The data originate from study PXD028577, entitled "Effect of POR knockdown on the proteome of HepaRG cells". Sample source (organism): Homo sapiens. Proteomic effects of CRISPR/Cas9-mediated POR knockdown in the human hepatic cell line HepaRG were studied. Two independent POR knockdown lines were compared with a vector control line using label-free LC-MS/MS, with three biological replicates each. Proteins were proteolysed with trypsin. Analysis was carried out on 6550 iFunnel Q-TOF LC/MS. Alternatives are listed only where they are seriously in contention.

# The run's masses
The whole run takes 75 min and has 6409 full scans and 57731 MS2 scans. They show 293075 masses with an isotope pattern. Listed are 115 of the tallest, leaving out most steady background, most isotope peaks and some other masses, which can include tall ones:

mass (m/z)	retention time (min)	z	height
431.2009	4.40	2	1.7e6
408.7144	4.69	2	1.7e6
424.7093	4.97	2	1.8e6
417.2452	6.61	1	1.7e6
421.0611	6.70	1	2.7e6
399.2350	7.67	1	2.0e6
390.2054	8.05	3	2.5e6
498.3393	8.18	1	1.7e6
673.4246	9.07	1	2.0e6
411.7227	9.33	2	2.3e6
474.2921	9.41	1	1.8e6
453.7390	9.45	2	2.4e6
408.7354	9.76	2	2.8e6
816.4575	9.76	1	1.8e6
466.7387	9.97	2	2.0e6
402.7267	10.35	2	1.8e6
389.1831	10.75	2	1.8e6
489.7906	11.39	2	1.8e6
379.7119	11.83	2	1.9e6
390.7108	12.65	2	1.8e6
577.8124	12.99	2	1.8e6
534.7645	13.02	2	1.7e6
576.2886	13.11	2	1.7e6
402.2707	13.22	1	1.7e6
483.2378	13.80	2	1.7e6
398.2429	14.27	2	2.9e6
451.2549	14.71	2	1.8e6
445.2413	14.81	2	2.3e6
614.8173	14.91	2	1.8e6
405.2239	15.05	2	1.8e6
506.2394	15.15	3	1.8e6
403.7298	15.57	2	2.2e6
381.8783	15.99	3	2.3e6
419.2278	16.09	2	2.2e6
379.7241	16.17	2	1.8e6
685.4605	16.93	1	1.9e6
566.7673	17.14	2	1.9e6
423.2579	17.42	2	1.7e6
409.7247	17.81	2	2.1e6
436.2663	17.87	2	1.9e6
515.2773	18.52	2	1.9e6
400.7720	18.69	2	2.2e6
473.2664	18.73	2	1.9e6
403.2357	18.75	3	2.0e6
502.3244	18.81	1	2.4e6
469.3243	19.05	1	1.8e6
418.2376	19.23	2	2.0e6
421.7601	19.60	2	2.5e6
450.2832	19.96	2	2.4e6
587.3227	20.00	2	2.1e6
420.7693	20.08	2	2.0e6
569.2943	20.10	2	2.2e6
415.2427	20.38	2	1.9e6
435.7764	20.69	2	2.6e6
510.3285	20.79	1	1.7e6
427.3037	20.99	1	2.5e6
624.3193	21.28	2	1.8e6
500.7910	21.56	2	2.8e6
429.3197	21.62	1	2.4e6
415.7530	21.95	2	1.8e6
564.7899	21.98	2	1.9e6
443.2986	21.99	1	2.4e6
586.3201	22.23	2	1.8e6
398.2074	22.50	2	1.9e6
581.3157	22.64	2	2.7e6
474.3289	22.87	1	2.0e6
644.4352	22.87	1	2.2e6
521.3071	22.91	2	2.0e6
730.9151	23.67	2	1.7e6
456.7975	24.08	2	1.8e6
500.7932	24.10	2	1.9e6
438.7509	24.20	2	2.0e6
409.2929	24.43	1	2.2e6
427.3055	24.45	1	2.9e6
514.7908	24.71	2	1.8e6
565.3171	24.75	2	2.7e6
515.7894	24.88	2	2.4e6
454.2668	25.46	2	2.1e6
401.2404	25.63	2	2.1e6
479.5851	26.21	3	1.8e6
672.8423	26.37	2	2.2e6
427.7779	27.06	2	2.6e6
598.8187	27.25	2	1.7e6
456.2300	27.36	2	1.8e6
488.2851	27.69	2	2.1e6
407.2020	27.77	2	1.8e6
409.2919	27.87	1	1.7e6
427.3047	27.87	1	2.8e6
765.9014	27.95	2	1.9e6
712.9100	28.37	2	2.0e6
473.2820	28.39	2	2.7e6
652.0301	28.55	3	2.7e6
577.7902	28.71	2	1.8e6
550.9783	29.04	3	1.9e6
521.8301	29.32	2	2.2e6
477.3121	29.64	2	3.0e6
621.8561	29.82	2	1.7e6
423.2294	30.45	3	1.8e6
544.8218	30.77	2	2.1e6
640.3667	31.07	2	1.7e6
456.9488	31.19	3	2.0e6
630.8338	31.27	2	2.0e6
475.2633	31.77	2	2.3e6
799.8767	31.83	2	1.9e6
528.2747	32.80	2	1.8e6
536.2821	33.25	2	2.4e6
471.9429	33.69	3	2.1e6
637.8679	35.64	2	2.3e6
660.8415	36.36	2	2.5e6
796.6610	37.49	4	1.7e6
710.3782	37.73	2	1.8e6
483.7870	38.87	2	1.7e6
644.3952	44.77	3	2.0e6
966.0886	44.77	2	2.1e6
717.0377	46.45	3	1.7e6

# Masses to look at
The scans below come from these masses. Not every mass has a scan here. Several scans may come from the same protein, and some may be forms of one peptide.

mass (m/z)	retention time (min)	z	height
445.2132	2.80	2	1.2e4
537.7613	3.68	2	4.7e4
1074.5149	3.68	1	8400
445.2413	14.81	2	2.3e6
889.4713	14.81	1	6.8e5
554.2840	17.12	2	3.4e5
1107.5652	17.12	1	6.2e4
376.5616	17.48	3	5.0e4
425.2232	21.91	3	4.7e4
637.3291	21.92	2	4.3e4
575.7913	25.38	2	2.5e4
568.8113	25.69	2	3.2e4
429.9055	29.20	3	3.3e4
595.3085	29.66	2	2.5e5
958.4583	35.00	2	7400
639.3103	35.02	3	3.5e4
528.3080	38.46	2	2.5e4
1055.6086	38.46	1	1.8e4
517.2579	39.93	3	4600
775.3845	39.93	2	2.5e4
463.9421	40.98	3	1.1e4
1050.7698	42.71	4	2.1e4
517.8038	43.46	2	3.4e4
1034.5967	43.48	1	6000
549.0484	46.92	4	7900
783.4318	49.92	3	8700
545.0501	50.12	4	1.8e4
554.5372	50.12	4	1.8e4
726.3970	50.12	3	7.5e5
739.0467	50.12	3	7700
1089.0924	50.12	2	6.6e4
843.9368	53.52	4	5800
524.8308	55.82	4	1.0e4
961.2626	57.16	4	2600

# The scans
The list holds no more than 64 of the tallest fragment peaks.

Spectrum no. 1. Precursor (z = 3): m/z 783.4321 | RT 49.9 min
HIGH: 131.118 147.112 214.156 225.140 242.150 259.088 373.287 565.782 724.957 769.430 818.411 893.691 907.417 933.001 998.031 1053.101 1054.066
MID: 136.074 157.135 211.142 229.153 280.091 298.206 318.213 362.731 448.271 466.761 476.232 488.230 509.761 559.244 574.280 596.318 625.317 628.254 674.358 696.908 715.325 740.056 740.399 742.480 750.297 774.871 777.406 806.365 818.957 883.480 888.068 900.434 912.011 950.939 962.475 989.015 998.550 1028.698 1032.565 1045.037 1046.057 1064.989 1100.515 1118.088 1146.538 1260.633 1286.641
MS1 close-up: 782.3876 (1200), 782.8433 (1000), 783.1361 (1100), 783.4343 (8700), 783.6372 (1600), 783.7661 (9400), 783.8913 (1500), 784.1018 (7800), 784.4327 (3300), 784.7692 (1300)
Assigned peaks: 147.112 is y1; 318.213 is y2; 596.318 is y4; 696.908 is y11^2+; 933.001 is y15^2+; 1054.066 is y17^2+; 1118.088 is y18^2+; 242.150 is b2; 989.015 is y16-NH3^2+; 214.156 is a2
Top candidate: LQLETEIEALKEELLFMK(carb)K [35%]; alternatively LQLETEIEALKEELLFMKK(carb) [5%]; alternatively another sequence or form [60%]
The peaks do not settle the modification site.

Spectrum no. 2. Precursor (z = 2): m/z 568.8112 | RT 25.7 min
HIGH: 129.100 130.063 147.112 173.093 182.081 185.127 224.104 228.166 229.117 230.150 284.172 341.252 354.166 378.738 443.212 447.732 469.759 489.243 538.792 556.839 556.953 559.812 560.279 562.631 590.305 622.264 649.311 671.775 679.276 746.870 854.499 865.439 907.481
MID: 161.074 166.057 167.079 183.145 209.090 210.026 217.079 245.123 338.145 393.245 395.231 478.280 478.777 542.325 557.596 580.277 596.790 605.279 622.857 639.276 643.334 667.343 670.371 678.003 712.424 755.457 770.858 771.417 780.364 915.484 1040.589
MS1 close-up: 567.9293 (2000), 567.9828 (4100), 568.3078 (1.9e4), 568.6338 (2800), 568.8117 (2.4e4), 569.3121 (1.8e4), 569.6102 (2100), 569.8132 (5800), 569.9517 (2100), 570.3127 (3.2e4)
Assigned peaks: 182.081 is y1; 354.166 is y3; 667.343 is y6; 228.166 is b2; 341.252 is b3; 670.371 is b6; 854.499 is b8; 478.280 is b9^2+; 649.311 is y6-H2O; 469.759 is b9-NH3^2+; 559.812 is parent-H2O^2+; 443.212 is int LEAE
Top candidate: VKLEAEIATY [98%]

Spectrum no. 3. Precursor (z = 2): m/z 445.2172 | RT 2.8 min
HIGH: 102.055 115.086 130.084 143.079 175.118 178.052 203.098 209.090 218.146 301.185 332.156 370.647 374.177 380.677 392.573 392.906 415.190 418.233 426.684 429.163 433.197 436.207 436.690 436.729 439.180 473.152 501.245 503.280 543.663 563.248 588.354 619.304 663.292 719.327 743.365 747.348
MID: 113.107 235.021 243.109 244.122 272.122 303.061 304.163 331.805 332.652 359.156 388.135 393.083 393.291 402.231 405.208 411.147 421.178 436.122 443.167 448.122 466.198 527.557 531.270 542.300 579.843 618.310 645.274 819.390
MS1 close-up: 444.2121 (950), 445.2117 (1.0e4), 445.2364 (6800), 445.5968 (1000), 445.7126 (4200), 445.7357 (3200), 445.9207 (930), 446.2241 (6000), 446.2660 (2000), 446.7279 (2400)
Assigned peaks: 301.185 is y3; 402.231 is y4; 531.270 is y5; 618.310 is y6; 747.348 is y7; 374.177 is y7^2+; 143.079 is b2; 272.122 is b3; 359.156 is b4; 130.084 is y1-NH3; 115.086 is a2; 436.207 is parent-H2O^2+; 102.055 is imm. E
Top candidate: AAESETPGK [99%]

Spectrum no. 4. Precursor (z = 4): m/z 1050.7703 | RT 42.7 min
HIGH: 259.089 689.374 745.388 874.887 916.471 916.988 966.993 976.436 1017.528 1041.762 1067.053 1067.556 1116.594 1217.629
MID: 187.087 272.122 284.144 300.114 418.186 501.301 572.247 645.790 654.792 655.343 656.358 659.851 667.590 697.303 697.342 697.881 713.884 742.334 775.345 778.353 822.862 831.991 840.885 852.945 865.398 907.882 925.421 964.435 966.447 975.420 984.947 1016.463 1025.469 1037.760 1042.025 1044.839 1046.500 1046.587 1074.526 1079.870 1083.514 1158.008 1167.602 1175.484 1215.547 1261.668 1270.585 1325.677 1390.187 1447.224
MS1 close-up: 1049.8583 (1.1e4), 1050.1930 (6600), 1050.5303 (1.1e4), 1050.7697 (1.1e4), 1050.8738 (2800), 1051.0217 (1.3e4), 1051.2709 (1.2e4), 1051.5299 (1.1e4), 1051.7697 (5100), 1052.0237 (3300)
Assigned peaks: 916.471 is y17^2+; 966.993 is y18^2+; 1017.528 is y19^2+; 1067.053 is y20^2+; 1116.594 is y21^2+; 1217.629 is y23^2+; 1325.677 is y25^2+; 1390.187 is y26^2+; 259.089 is b2; 778.353 is b6; 964.435 is b7; 775.345 is b12^2+; 1083.514 is b18^2+; 645.790 is b10-NH3^2+; 874.887 is b14-NH3^2+; 925.421 is b15-NH3^2+; 975.420 is b16-H2O^2+; 1025.469 is b17-NH3^2+; 1074.526 is b18-H2O^2+; 272.122 is int AAE; 1067.556 is y20^2+ M+1
Top candidate: EELDKYWSQQIEESTTVVTTQSAEVGAAETTLTELRR selected as M+1 [80%]; alternatively another sequence or form [20%]

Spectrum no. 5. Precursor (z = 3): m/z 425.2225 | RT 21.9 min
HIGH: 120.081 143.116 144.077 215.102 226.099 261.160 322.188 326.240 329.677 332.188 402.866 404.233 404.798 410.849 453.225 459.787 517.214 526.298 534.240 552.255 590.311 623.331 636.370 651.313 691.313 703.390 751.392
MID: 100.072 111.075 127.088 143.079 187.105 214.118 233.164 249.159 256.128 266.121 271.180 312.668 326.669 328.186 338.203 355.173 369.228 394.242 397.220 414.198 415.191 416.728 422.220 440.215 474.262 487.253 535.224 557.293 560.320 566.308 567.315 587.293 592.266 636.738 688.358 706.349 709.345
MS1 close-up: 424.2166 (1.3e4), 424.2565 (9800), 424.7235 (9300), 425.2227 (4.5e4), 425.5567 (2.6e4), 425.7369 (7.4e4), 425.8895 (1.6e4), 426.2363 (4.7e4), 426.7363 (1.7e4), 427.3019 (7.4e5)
Assigned peaks: 322.188 is y2; 453.225 is y3; 566.308 is y4; 623.331 is y5; 266.121 is b2; 552.255 is b5; 651.313 is b6; 534.240 is b5-H2O; 535.224 is b5-NH3; 691.313 is b7-NH3; 120.081 is imm. F
Top candidate: QHATNVGIMFR [99%]

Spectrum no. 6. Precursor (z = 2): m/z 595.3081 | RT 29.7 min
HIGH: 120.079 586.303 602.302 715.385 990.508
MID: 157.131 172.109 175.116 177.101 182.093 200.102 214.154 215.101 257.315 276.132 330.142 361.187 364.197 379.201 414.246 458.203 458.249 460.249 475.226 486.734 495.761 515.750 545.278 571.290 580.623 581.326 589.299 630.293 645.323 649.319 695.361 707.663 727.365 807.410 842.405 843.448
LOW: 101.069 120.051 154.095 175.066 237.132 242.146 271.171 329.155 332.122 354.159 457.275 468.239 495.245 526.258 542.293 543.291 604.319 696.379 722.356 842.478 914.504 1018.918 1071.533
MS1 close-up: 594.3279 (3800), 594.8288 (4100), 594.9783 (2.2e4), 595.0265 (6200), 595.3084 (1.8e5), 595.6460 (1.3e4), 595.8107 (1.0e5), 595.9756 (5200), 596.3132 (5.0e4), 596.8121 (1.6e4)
Assigned peaks: 175.116 is y1; 458.249 is y3; 545.278 is y4; 602.302 is y5; 715.385 is y6; 843.448 is y7; 990.508 is y8; 495.761 is y8^2+; 200.102 is b2; 475.226 is b4; 645.323 is b6; 182.093 is b2-H2O; 329.155 is b3-H2O; 330.142 is b3-NH3; 458.203 is b4-NH3; 571.290 is b5-NH3; 101.069 is a1; 172.109 is a2; 586.303 is parent-H2O^2+; 276.132 is int FQ; 120.079 is imm. F
Top candidate: QAFQIGSPWR [99%]

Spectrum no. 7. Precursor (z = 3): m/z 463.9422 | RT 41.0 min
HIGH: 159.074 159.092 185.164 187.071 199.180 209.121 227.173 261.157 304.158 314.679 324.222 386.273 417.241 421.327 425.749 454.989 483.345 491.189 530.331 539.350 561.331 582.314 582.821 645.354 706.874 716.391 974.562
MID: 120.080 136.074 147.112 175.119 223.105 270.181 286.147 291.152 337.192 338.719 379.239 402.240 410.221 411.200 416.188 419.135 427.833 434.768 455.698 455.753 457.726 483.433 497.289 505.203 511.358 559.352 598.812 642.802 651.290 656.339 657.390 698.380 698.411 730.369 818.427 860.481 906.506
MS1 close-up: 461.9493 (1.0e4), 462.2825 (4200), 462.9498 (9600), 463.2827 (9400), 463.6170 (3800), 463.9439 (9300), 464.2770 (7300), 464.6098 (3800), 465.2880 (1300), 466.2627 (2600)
Assigned peaks: 175.119 is y1; 304.158 is y2; 417.241 is y3; 209.121 is y3^2+; 530.331 is y4; 645.354 is y5; 716.391 is y6; 582.314 is y9^2+; 227.173 is b2; 561.331 is b4; 860.481 is b7; 286.147 is y2-H2O; 698.380 is y6-H2O; 657.390 is b5-NH3; 199.180 is a2; 136.074 is imm. Y
Top candidate: LLYK(carb)LADLIER [80%]; alternatively (carb)-LLYKLADLIER [5%]
The peaks do not settle the modification site.

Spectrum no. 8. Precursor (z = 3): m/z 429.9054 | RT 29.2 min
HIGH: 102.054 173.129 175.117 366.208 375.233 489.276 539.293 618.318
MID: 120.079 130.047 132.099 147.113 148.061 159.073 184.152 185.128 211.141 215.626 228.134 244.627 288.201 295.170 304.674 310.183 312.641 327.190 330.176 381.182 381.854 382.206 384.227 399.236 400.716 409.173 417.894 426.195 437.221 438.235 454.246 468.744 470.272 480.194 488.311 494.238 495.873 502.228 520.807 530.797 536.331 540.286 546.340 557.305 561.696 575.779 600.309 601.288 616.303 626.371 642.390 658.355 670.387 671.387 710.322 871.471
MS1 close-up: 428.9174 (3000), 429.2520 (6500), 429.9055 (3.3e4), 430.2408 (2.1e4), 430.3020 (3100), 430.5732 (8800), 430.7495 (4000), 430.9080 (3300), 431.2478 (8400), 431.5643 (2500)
Assigned peaks: 175.117 is y1; 288.201 is y2; 375.233 is y3; 489.276 is y4; 618.318 is y5; 366.208 is y6^2+; 399.236 is b3; 470.272 is b4; 557.305 is b5; 670.387 is b6; 600.309 is y5-H2O; 601.288 is y5-NH3; 400.716 is y7-H2O^2+; 871.471 is y8-H2O; 382.206 is b3-NH3; 539.293 is b5-H2O; 540.286 is b5-NH3; 327.190 is b6-NH3^2+; 642.390 is a6; 102.054 is imm. E
Top candidate: (carb)-NLKASLENSLR [45%]; alternatively NLK(carb)ASLENSLR [45%]
The peaks do not settle the modification site.

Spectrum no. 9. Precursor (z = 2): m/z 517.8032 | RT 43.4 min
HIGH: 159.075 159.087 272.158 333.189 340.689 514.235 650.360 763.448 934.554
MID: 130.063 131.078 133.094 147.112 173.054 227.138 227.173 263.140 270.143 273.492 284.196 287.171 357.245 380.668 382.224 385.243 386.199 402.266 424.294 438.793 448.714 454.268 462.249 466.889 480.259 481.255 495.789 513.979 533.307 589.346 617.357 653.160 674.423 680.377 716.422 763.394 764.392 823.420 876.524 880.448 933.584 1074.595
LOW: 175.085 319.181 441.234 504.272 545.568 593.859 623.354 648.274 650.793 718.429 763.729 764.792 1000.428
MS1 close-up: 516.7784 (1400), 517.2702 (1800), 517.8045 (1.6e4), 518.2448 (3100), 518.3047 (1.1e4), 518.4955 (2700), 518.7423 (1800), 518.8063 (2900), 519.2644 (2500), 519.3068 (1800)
Assigned peaks: 147.112 is y1; 333.189 is y2; 480.259 is y3; 650.360 is y5; 763.448 is y6; 382.224 is y6^2+; 876.524 is y7; 159.075 is b2; 272.158 is b3; 385.243 is b4; 462.249 is y3-H2O; 131.078 is a2; 357.245 is a4; 284.196 is int GLL
Top candidate: TGLLGIFWK [99%]

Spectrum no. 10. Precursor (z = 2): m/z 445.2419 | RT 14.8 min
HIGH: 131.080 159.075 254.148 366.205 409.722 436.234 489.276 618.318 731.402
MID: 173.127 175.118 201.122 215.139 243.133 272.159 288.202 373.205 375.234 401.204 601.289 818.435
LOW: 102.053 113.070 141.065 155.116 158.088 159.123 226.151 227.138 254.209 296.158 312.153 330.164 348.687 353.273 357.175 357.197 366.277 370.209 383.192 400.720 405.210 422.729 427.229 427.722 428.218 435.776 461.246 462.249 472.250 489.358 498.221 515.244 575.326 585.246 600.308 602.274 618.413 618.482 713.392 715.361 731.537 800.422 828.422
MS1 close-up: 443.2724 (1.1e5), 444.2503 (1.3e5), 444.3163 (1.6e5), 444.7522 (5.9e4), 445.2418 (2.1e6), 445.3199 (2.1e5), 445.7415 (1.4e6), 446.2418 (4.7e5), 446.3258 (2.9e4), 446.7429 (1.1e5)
Assigned peaks: 175.118 is y1; 288.202 is y2; 375.234 is y3; 489.276 is y4; 618.318 is y5; 731.402 is y6; 366.205 is y6^2+; 818.435 is y7; 409.722 is y7^2+; 159.075 is b2; 272.159 is b3; 401.204 is b4; 515.244 is b5; 602.274 is b6; 715.361 is b7; 472.250 is y4-NH3; 600.308 is y5-H2O; 601.289 is y5-NH3; 713.392 is y6-H2O; 357.197 is y6-H2O^2+; 800.422 is y7-H2O; 400.720 is y7-H2O^2+; 141.065 is b2-H2O; 254.148 is b3-H2O; 383.192 is b4-H2O; 498.221 is b5-NH3; 585.246 is b6-NH3; 131.080 is a2; 373.205 is a4; 436.234 is parent-H2O^2+; 173.127 is int SL-CO; 201.122 is int SL; 215.139 is int LE-CO; 243.133 is int LE; 312.153 is int SLE-H2O; 330.164 is int SLE; 357.175 is int LEN
Top candidate: ASLENSLR [99%]

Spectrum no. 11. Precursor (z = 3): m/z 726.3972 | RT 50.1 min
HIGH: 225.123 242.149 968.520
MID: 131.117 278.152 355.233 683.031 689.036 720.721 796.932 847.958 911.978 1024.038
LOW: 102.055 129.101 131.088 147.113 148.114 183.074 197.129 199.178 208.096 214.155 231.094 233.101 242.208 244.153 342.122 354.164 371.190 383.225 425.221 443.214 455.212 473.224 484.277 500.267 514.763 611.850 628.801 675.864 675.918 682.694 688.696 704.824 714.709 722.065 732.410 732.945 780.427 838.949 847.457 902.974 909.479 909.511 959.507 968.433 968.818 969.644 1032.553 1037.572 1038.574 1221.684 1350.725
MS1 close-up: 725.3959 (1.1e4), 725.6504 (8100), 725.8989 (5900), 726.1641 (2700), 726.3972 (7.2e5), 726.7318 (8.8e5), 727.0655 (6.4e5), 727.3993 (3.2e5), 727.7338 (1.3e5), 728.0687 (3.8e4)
Assigned peaks: 147.113 is y1; 278.152 is y2; 425.221 is y3; 780.427 is y6; 909.479 is y7; 1037.572 is y8; 1221.684 is y10; 1350.725 is y11; 675.864 is y11^2+; 732.410 is y12^2+; 796.932 is y13^2+; 847.457 is y14^2+; 911.978 is y15^2+; 968.520 is y16^2+; 1032.553 is y17^2+; 688.696 is y17^3+; 242.149 is b2; 355.233 is b3; 484.277 is b4; 129.101 is y1-H2O; 838.949 is y14-NH3^2+; 902.974 is y15-H2O^2+; 959.507 is y16-H2O^2+; 1024.038 is y17-NH3^2+; 225.123 is b2-NH3; 214.155 is a2; 720.721 is parent-NH3^3+; 371.190 is int QLE; 443.214 is int EIEA; 473.224 is int LETE; 500.267 is int LKEE; 102.055 is imm. E; 689.036 is y17^3+ M+1; 1038.574 is y8 M+1
Top candidate: LQLETEIEALKEELLFMK [99%]

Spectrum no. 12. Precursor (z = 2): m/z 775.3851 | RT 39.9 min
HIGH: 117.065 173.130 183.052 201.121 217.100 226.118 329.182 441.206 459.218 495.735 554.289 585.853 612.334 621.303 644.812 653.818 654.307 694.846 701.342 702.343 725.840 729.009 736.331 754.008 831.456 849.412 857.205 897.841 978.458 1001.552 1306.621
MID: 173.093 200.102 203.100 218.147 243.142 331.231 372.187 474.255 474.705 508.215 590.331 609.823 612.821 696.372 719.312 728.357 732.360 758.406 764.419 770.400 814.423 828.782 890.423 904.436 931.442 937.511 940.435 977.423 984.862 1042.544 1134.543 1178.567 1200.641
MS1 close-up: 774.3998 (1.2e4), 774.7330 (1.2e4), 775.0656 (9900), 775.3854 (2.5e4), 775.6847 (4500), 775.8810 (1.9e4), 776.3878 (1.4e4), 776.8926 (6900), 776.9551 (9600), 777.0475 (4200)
Assigned peaks: 508.215 is y4; 621.303 is y5; 736.331 is y6; 849.412 is y7; 978.458 is y8; 1178.567 is y10; 1306.621 is y11; 653.818 is y11^2+; 372.187 is b3; 459.218 is b4; 701.342 is b6; 814.423 is b7; 1042.544 is b9; 719.312 is y6-NH3; 644.812 is y11-H2O^2+; 694.846 is y12-NH3^2+; 226.118 is b2-H2O; 441.206 is b4-H2O; 554.289 is b5-H2O; 117.065 is a1; 173.130 is int SL-CO; 201.121 is int SL; 329.182 is int QSL
Top candidate: (carb)-TVQSLEIDLDSMR [90%]

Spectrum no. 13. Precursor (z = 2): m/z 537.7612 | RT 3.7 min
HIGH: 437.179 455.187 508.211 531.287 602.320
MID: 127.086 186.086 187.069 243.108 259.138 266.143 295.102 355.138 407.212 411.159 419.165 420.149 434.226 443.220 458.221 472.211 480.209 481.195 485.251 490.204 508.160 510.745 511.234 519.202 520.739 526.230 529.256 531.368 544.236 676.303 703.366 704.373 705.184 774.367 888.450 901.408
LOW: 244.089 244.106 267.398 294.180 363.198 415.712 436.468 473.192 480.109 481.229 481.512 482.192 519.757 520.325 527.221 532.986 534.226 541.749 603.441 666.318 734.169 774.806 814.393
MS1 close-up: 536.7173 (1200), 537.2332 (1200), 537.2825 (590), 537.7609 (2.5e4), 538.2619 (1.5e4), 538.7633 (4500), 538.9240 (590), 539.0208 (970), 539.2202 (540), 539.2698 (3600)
Assigned peaks: 363.198 is y3; 434.226 is y4; 531.287 is y5; 266.143 is y5^2+; 602.320 is y6; 703.366 is y7; 888.450 is y9; 187.069 is b2; 244.089 is b3; 473.192 is b5; 544.236 is b6; 259.138 is y2-NH3; 814.393 is y8-NH3; 407.212 is y8-H2O^2+; 455.187 is b5-H2O; 526.230 is b6-H2O; 529.256 is parent-NH3^2+; 186.086 is int GQ; 243.108 is int GGQ
Top candidate: EGGQTAPASTR [99%]

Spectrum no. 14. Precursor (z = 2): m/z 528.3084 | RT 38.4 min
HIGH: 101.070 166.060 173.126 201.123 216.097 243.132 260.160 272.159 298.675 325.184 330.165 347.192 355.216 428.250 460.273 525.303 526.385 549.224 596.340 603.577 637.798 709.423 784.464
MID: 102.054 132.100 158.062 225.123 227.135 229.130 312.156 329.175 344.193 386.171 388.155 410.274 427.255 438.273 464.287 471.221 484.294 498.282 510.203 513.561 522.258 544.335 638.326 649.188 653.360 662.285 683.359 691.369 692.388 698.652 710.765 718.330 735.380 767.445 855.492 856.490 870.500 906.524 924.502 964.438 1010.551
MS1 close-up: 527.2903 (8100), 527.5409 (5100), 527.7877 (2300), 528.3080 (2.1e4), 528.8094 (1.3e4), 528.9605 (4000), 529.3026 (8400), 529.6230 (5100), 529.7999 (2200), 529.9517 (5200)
Assigned peaks: 132.100 is y1; 260.160 is y2; 347.192 is y3; 460.273 is y4; 784.464 is y7; 855.492 is y8; 201.123 is b2; 272.159 is b3; 596.340 is b6; 709.423 is b7; 924.502 is b9; 243.132 is y2-NH3; 330.165 is y3-NH3; 692.388 is b7-NH3; 173.126 is a2; 216.097 is int SQ; 325.184 is int PNI; 428.250 is int NIIS; 438.273 is int PNII; 525.303 is int PNIIS; 653.360 is int PNIISQ; 101.070 is imm. Q
Top candidate: SLAPNIISQL [99%]

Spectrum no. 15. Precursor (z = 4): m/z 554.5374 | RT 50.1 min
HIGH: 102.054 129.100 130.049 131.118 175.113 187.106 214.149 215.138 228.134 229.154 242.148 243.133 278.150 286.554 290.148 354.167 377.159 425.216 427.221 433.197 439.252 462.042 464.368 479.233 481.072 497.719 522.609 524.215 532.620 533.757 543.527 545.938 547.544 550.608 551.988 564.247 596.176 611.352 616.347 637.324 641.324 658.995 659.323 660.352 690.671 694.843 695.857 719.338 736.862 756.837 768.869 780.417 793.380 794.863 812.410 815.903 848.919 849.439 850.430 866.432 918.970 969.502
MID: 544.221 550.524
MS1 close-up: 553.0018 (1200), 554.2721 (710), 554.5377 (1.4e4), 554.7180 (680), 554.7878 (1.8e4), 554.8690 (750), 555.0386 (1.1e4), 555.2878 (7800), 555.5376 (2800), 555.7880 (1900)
Assigned peaks: 278.150 is y2; 425.216 is y3; 780.417 is y6; 611.352 is y10^2+; 694.843 is y11^2+; 815.903 is y13^2+; 866.432 is y14^2+; 242.148 is b2; 969.502 is b16^2+; 102.054 is imm. E
Top candidate: LQLETEIEALKEELLFMK plus a calcium ion in place of two protons (+37.947 Da), site not determined [40%]; alternatively another sequence or form [60%]

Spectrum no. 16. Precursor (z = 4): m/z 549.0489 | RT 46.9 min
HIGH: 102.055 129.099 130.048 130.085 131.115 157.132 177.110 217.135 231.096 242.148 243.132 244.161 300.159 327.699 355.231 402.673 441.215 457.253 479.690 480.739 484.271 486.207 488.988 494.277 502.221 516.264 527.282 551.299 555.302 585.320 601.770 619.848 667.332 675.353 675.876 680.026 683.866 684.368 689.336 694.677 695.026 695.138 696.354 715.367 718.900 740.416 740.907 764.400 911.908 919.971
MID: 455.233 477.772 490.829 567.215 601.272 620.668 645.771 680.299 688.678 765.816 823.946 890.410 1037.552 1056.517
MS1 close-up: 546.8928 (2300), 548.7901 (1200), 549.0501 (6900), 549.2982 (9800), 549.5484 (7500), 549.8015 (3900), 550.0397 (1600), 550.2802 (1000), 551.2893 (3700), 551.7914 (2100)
Relative to scan 11, the neutral mass is about 16.00 Da heavier. The peaks in common include scan 11's b2, b3 and b4. Shifted by that mass, divided by the ion's charge: scan 11's y3 to 441.215, y11^2+ to 683.866, y12^2+ to 740.416, y15^2+ to 919.971.
Assigned peaks: 441.215 is y3; 527.282 is y8^2+; 683.866 is y11^2+; 740.416 is y12^2+; 919.971 is y15^2+; 242.148 is b2; 355.231 is b3; 484.271 is b4; 585.320 is b5; 130.085 is y1-NH3; 675.353 is y11-NH3^2+; 696.354 is b6-H2O; 102.055 is imm. E; 684.368 is y11^2+ M+1
Top candidate: LQLETEIEALKEELLFM(ox)K [90%]

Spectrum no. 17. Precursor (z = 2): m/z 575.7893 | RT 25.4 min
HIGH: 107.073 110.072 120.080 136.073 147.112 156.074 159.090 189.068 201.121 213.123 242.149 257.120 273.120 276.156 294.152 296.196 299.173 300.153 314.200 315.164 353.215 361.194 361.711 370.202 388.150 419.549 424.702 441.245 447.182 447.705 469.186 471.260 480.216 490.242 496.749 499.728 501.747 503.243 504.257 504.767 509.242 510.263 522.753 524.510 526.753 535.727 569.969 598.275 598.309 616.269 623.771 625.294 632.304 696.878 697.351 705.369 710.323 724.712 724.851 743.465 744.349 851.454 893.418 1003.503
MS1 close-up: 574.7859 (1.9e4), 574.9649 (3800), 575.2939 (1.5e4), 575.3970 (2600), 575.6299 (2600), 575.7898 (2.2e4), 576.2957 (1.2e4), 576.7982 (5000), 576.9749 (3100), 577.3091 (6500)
Assigned peaks: 147.112 is y1; 276.156 is y2; 490.242 is y4; 710.323 is y6; 299.173 is b3; 370.202 is b4; 441.245 is b5; 510.263 is y10-NH3^2+; 136.073 is imm. Y
Top candidate: (carb)-ALAAAGYDVEK [90%]

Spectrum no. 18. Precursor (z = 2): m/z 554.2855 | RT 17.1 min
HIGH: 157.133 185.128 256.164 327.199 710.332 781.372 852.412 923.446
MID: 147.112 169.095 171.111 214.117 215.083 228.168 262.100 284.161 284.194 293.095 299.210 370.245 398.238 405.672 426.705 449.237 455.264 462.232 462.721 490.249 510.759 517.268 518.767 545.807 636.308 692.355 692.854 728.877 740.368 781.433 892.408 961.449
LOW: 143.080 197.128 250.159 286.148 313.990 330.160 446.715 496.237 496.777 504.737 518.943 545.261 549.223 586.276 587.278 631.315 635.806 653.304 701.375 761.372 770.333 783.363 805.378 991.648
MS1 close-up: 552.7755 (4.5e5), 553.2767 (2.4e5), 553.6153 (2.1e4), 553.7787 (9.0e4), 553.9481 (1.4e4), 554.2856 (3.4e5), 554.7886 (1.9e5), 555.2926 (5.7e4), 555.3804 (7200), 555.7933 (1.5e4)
Against scan 17, the neutral mass is about 43.01 Da lighter. Shared peaks include that scan's y1, y4 and y6. Shifted by that mass: scan 17's b3 to 256.164, b4 to 327.199, b5 to 398.238.
Assigned peaks: 147.112 is y1; 490.249 is y4; 653.304 is y5; 710.332 is y6; 781.372 is y7; 852.412 is y8; 426.705 is y8^2+; 923.446 is y9; 462.232 is y9^2+; 518.767 is y10^2+; 185.128 is b2; 256.164 is b3; 327.199 is b4; 398.238 is b5; 455.264 is b6; 961.449 is b10; 157.133 is a2; 228.168 is a3; 370.245 is a5; 143.080 is int AA; 214.117 is int AAA
Top candidate: ALAAAGYDVEK [99%]

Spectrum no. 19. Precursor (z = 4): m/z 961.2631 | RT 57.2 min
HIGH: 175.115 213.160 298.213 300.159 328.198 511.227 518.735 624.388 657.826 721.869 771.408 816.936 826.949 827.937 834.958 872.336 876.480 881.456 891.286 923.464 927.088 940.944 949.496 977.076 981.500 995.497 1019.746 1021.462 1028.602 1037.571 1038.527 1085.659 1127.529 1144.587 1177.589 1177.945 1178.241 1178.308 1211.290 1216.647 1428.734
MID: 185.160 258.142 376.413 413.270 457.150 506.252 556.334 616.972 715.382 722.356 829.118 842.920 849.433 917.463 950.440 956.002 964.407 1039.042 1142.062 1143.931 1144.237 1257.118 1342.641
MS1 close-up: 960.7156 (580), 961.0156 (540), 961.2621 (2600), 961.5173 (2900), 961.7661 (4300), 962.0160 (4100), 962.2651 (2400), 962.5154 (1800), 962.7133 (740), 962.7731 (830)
Assigned peaks: 1428.734 is y12; 771.408 is y13^2+; 881.456 is y15^2+; 981.500 is y17^2+; 1143.931 is y32^3+; 1177.589 is y33^3+; 213.160 is b2; 413.270 is b4; 827.937 is b17^2+; 657.826 is y11-NH3^2+; 258.142 is int VTG
Top candidate: VLVTGGAGYIGSHTVLELLEAGYLPVVIDNFHNAFR [60%]; alternatively another sequence or form [40%]

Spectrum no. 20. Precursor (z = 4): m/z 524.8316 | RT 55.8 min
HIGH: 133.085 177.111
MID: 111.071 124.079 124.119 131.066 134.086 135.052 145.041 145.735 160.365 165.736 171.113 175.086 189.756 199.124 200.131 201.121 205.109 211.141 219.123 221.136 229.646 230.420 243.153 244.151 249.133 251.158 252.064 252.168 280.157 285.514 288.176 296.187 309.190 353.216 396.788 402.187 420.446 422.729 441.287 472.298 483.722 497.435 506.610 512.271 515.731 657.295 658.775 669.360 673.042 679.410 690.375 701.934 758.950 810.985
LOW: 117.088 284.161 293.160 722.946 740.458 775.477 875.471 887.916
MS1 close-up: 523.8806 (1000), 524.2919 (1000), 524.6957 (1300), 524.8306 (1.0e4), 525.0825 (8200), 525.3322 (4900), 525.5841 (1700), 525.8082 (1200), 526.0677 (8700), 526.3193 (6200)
Assigned peaks: nothing assigned
Top candidate: no peptide assigned

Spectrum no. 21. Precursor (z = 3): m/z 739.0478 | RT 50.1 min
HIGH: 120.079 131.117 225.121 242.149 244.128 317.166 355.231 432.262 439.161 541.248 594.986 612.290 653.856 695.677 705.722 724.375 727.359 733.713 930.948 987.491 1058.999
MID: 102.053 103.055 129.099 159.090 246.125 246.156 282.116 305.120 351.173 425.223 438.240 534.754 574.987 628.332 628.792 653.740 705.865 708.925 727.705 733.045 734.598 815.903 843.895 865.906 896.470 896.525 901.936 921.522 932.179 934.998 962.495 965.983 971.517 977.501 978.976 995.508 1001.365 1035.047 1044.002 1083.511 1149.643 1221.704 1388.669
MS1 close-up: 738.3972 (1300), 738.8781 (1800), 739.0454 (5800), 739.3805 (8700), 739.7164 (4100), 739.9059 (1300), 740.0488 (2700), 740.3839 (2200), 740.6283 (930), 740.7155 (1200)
Assigned peaks: 425.223 is y3; 1388.669 is y11; 815.903 is y13^2+; 930.948 is y15^2+; 987.491 is y16^2+; 242.149 is b2; 355.231 is b3; 978.976 is y16-NH3^2+; 225.121 is b2-NH3; 733.045 is parent-H2O^3+; 102.053 is imm. E; 120.079 is imm. F
Top candidate: LQLETEIEALKEELLFMK with a potassium ion in place of a proton (+37.956 Da) (unlocalised) [40%]; alternatively another sequence or form [60%]

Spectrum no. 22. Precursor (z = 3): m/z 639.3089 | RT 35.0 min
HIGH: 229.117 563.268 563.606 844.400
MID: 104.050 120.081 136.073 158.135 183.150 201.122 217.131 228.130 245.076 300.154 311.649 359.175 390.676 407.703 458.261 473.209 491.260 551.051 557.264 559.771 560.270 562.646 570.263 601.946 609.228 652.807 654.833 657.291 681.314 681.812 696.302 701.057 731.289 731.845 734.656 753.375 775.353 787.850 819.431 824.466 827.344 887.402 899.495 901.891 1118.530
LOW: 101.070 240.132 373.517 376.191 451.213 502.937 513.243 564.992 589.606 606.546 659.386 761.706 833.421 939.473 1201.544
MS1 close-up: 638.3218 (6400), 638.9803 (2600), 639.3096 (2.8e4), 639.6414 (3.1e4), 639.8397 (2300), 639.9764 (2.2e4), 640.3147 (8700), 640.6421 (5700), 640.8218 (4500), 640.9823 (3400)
Assigned peaks: 376.191 is y3; 513.243 is y4; 1118.530 is y9; 559.771 is y9^2+; 652.807 is y10^2+; 681.314 is y11^2+; 731.845 is y12^2+; 844.400 is y14^2+; 563.268 is y14^3+; 901.891 is y15^2+; 229.117 is b2; 201.122 is a2; 473.209 is int QTGW; 491.260 is int PFFV; 570.263 is int PQTGW; 101.070 is imm. Q; 120.081 is imm. F; 560.270 is y9^2+ M+1; 563.606 is y14^3+ M+1; 681.812 is y11^2+ M+1
Top candidate: IDPQTGWPFFVDHNSR [90%]

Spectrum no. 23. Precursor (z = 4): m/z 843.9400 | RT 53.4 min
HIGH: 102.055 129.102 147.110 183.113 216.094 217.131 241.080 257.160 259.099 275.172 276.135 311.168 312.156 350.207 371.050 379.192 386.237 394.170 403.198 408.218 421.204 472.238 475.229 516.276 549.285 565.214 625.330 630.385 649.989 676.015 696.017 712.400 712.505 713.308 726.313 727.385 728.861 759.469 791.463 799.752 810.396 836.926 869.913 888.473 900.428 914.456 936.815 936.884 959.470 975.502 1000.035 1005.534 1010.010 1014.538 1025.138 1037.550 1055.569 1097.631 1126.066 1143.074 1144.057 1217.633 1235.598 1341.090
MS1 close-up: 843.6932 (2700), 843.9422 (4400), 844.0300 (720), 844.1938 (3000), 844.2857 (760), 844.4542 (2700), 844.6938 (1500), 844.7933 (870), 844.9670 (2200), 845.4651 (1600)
Assigned peaks: 147.110 is y1; 275.172 is y2; 630.385 is y5; 888.473 is y8; 975.502 is y9; 1217.633 is y11; 129.102 is y1-H2O; 257.160 is y2-H2O; 350.207 is y6-H2O^2+; 728.861 is y13-H2O^2+; 102.055 is imm. E
Top candidate: LTGLTSSIPEMILGHLFSQEELSGNSELIQK selected as M+1 [60%]; alternatively another sequence or form [40%]

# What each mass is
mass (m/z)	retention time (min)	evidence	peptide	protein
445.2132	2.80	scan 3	AAESETPGK	RSL1D1
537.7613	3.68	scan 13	EGGQTAPASTR	GSN
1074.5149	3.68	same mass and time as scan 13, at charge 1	EGGQTAPASTR	GSN
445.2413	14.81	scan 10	ASLENSLR	KRT18 (or a close relative)
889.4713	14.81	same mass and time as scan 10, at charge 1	ASLENSLR	KRT18 (or a close relative)
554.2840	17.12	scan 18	ALAAAGYDVEK	H1-4 (or a close relative)
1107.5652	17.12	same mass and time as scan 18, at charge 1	ALAAAGYDVEK	H1-4 (or a close relative)
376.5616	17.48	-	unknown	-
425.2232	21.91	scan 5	QHATNVGIMFR	FAH
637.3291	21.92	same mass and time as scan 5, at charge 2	QHATNVGIMFR	FAH
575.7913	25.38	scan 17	(carb)-ALAAAGYDVEK	H1-4 (or a close relative)
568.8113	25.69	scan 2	VKLEAEIATY	KRT18 (or a close relative)
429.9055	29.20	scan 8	(carb)-NLKASLENSLR (site uncertain)	KRT18 (or a close relative)
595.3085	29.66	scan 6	QAFQIGSPWR	ALDH1A1
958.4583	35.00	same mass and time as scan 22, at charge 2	IDPQTGWPFFVDHNSR	BAG3
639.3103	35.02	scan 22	IDPQTGWPFFVDHNSR	BAG3
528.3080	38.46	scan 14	SLAPNIISQL	PRDX5
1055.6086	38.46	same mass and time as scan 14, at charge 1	SLAPNIISQL	PRDX5
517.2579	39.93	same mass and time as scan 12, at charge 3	(carb)-TVQSLEIDLDSMR	KRT18 (or a close relative)
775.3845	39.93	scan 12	(carb)-TVQSLEIDLDSMR	KRT18 (or a close relative)
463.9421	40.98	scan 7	LLYK(carb)LADLIER (site uncertain)	ALDH1A1
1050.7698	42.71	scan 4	EELDKYWSQQIEESTTVVTTQSAEVGAAETTLTELRR selected as M+1 (uncertain)	KRT18 (or a close relative), if the peptide is right
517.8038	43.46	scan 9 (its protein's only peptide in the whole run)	TGLLGIFWK	TMEM167A (rests on one peptide)
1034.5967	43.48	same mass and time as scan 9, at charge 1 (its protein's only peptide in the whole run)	TGLLGIFWK	TMEM167A (rests on one peptide)
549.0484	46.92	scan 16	LQLETEIEALKEELLFM(ox)K	KRT18 (or a close relative)
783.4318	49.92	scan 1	LQLETEIEALKEELLFMK(carb)K (only a guess)	KRT18 (or a close relative), if the peptide is right
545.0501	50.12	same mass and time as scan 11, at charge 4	LQLETEIEALKEELLFMK	KRT18 (or a close relative)
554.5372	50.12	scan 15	LQLETEIEALKEELLFMK, carrying a calcium ion in place of two protons (+37.947 Da) at an undetermined site (only a guess)	KRT18 (or a close relative), if the peptide is right
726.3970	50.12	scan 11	LQLETEIEALKEELLFMK	KRT18 (or a close relative)
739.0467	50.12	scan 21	LQLETEIEALKEELLFMK with a potassium ion in place of a proton (+37.956 Da); the site is not settled (only a guess)	KRT18 (or a close relative), if the peptide is right
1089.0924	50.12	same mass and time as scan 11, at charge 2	LQLETEIEALKEELLFMK	KRT18 (or a close relative)
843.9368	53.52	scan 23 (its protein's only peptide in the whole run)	LTGLTSSIPEMILGHLFSQEELSGNSELIQK selected as M+1 (uncertain)	NDRG2, if the peptide is right (rests on one peptide)
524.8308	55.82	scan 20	unknown	-
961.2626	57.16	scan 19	VLVTGGAGYIGSHTVLELLEAGYLPVVIDNFHNAFR (uncertain)	GALE, if the peptide is right

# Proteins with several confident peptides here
- Scans 2, 8, 10, 11, 12 and 16: 5 peptides of Keratin, type I cytoskeletal 18 (KRT18, P05783). These scans cover residues 197-214, 302-325 and 371-380 of its 430 residues. Scans 1, 4, 15 and 21 may belong here too.
- Scans 6 and 7: 2 peptides of Aldehyde dehydrogenase 1A1 (ALDH1A1, P00352). These scans cover residues 69-78 and 88-98 of its 501 residues.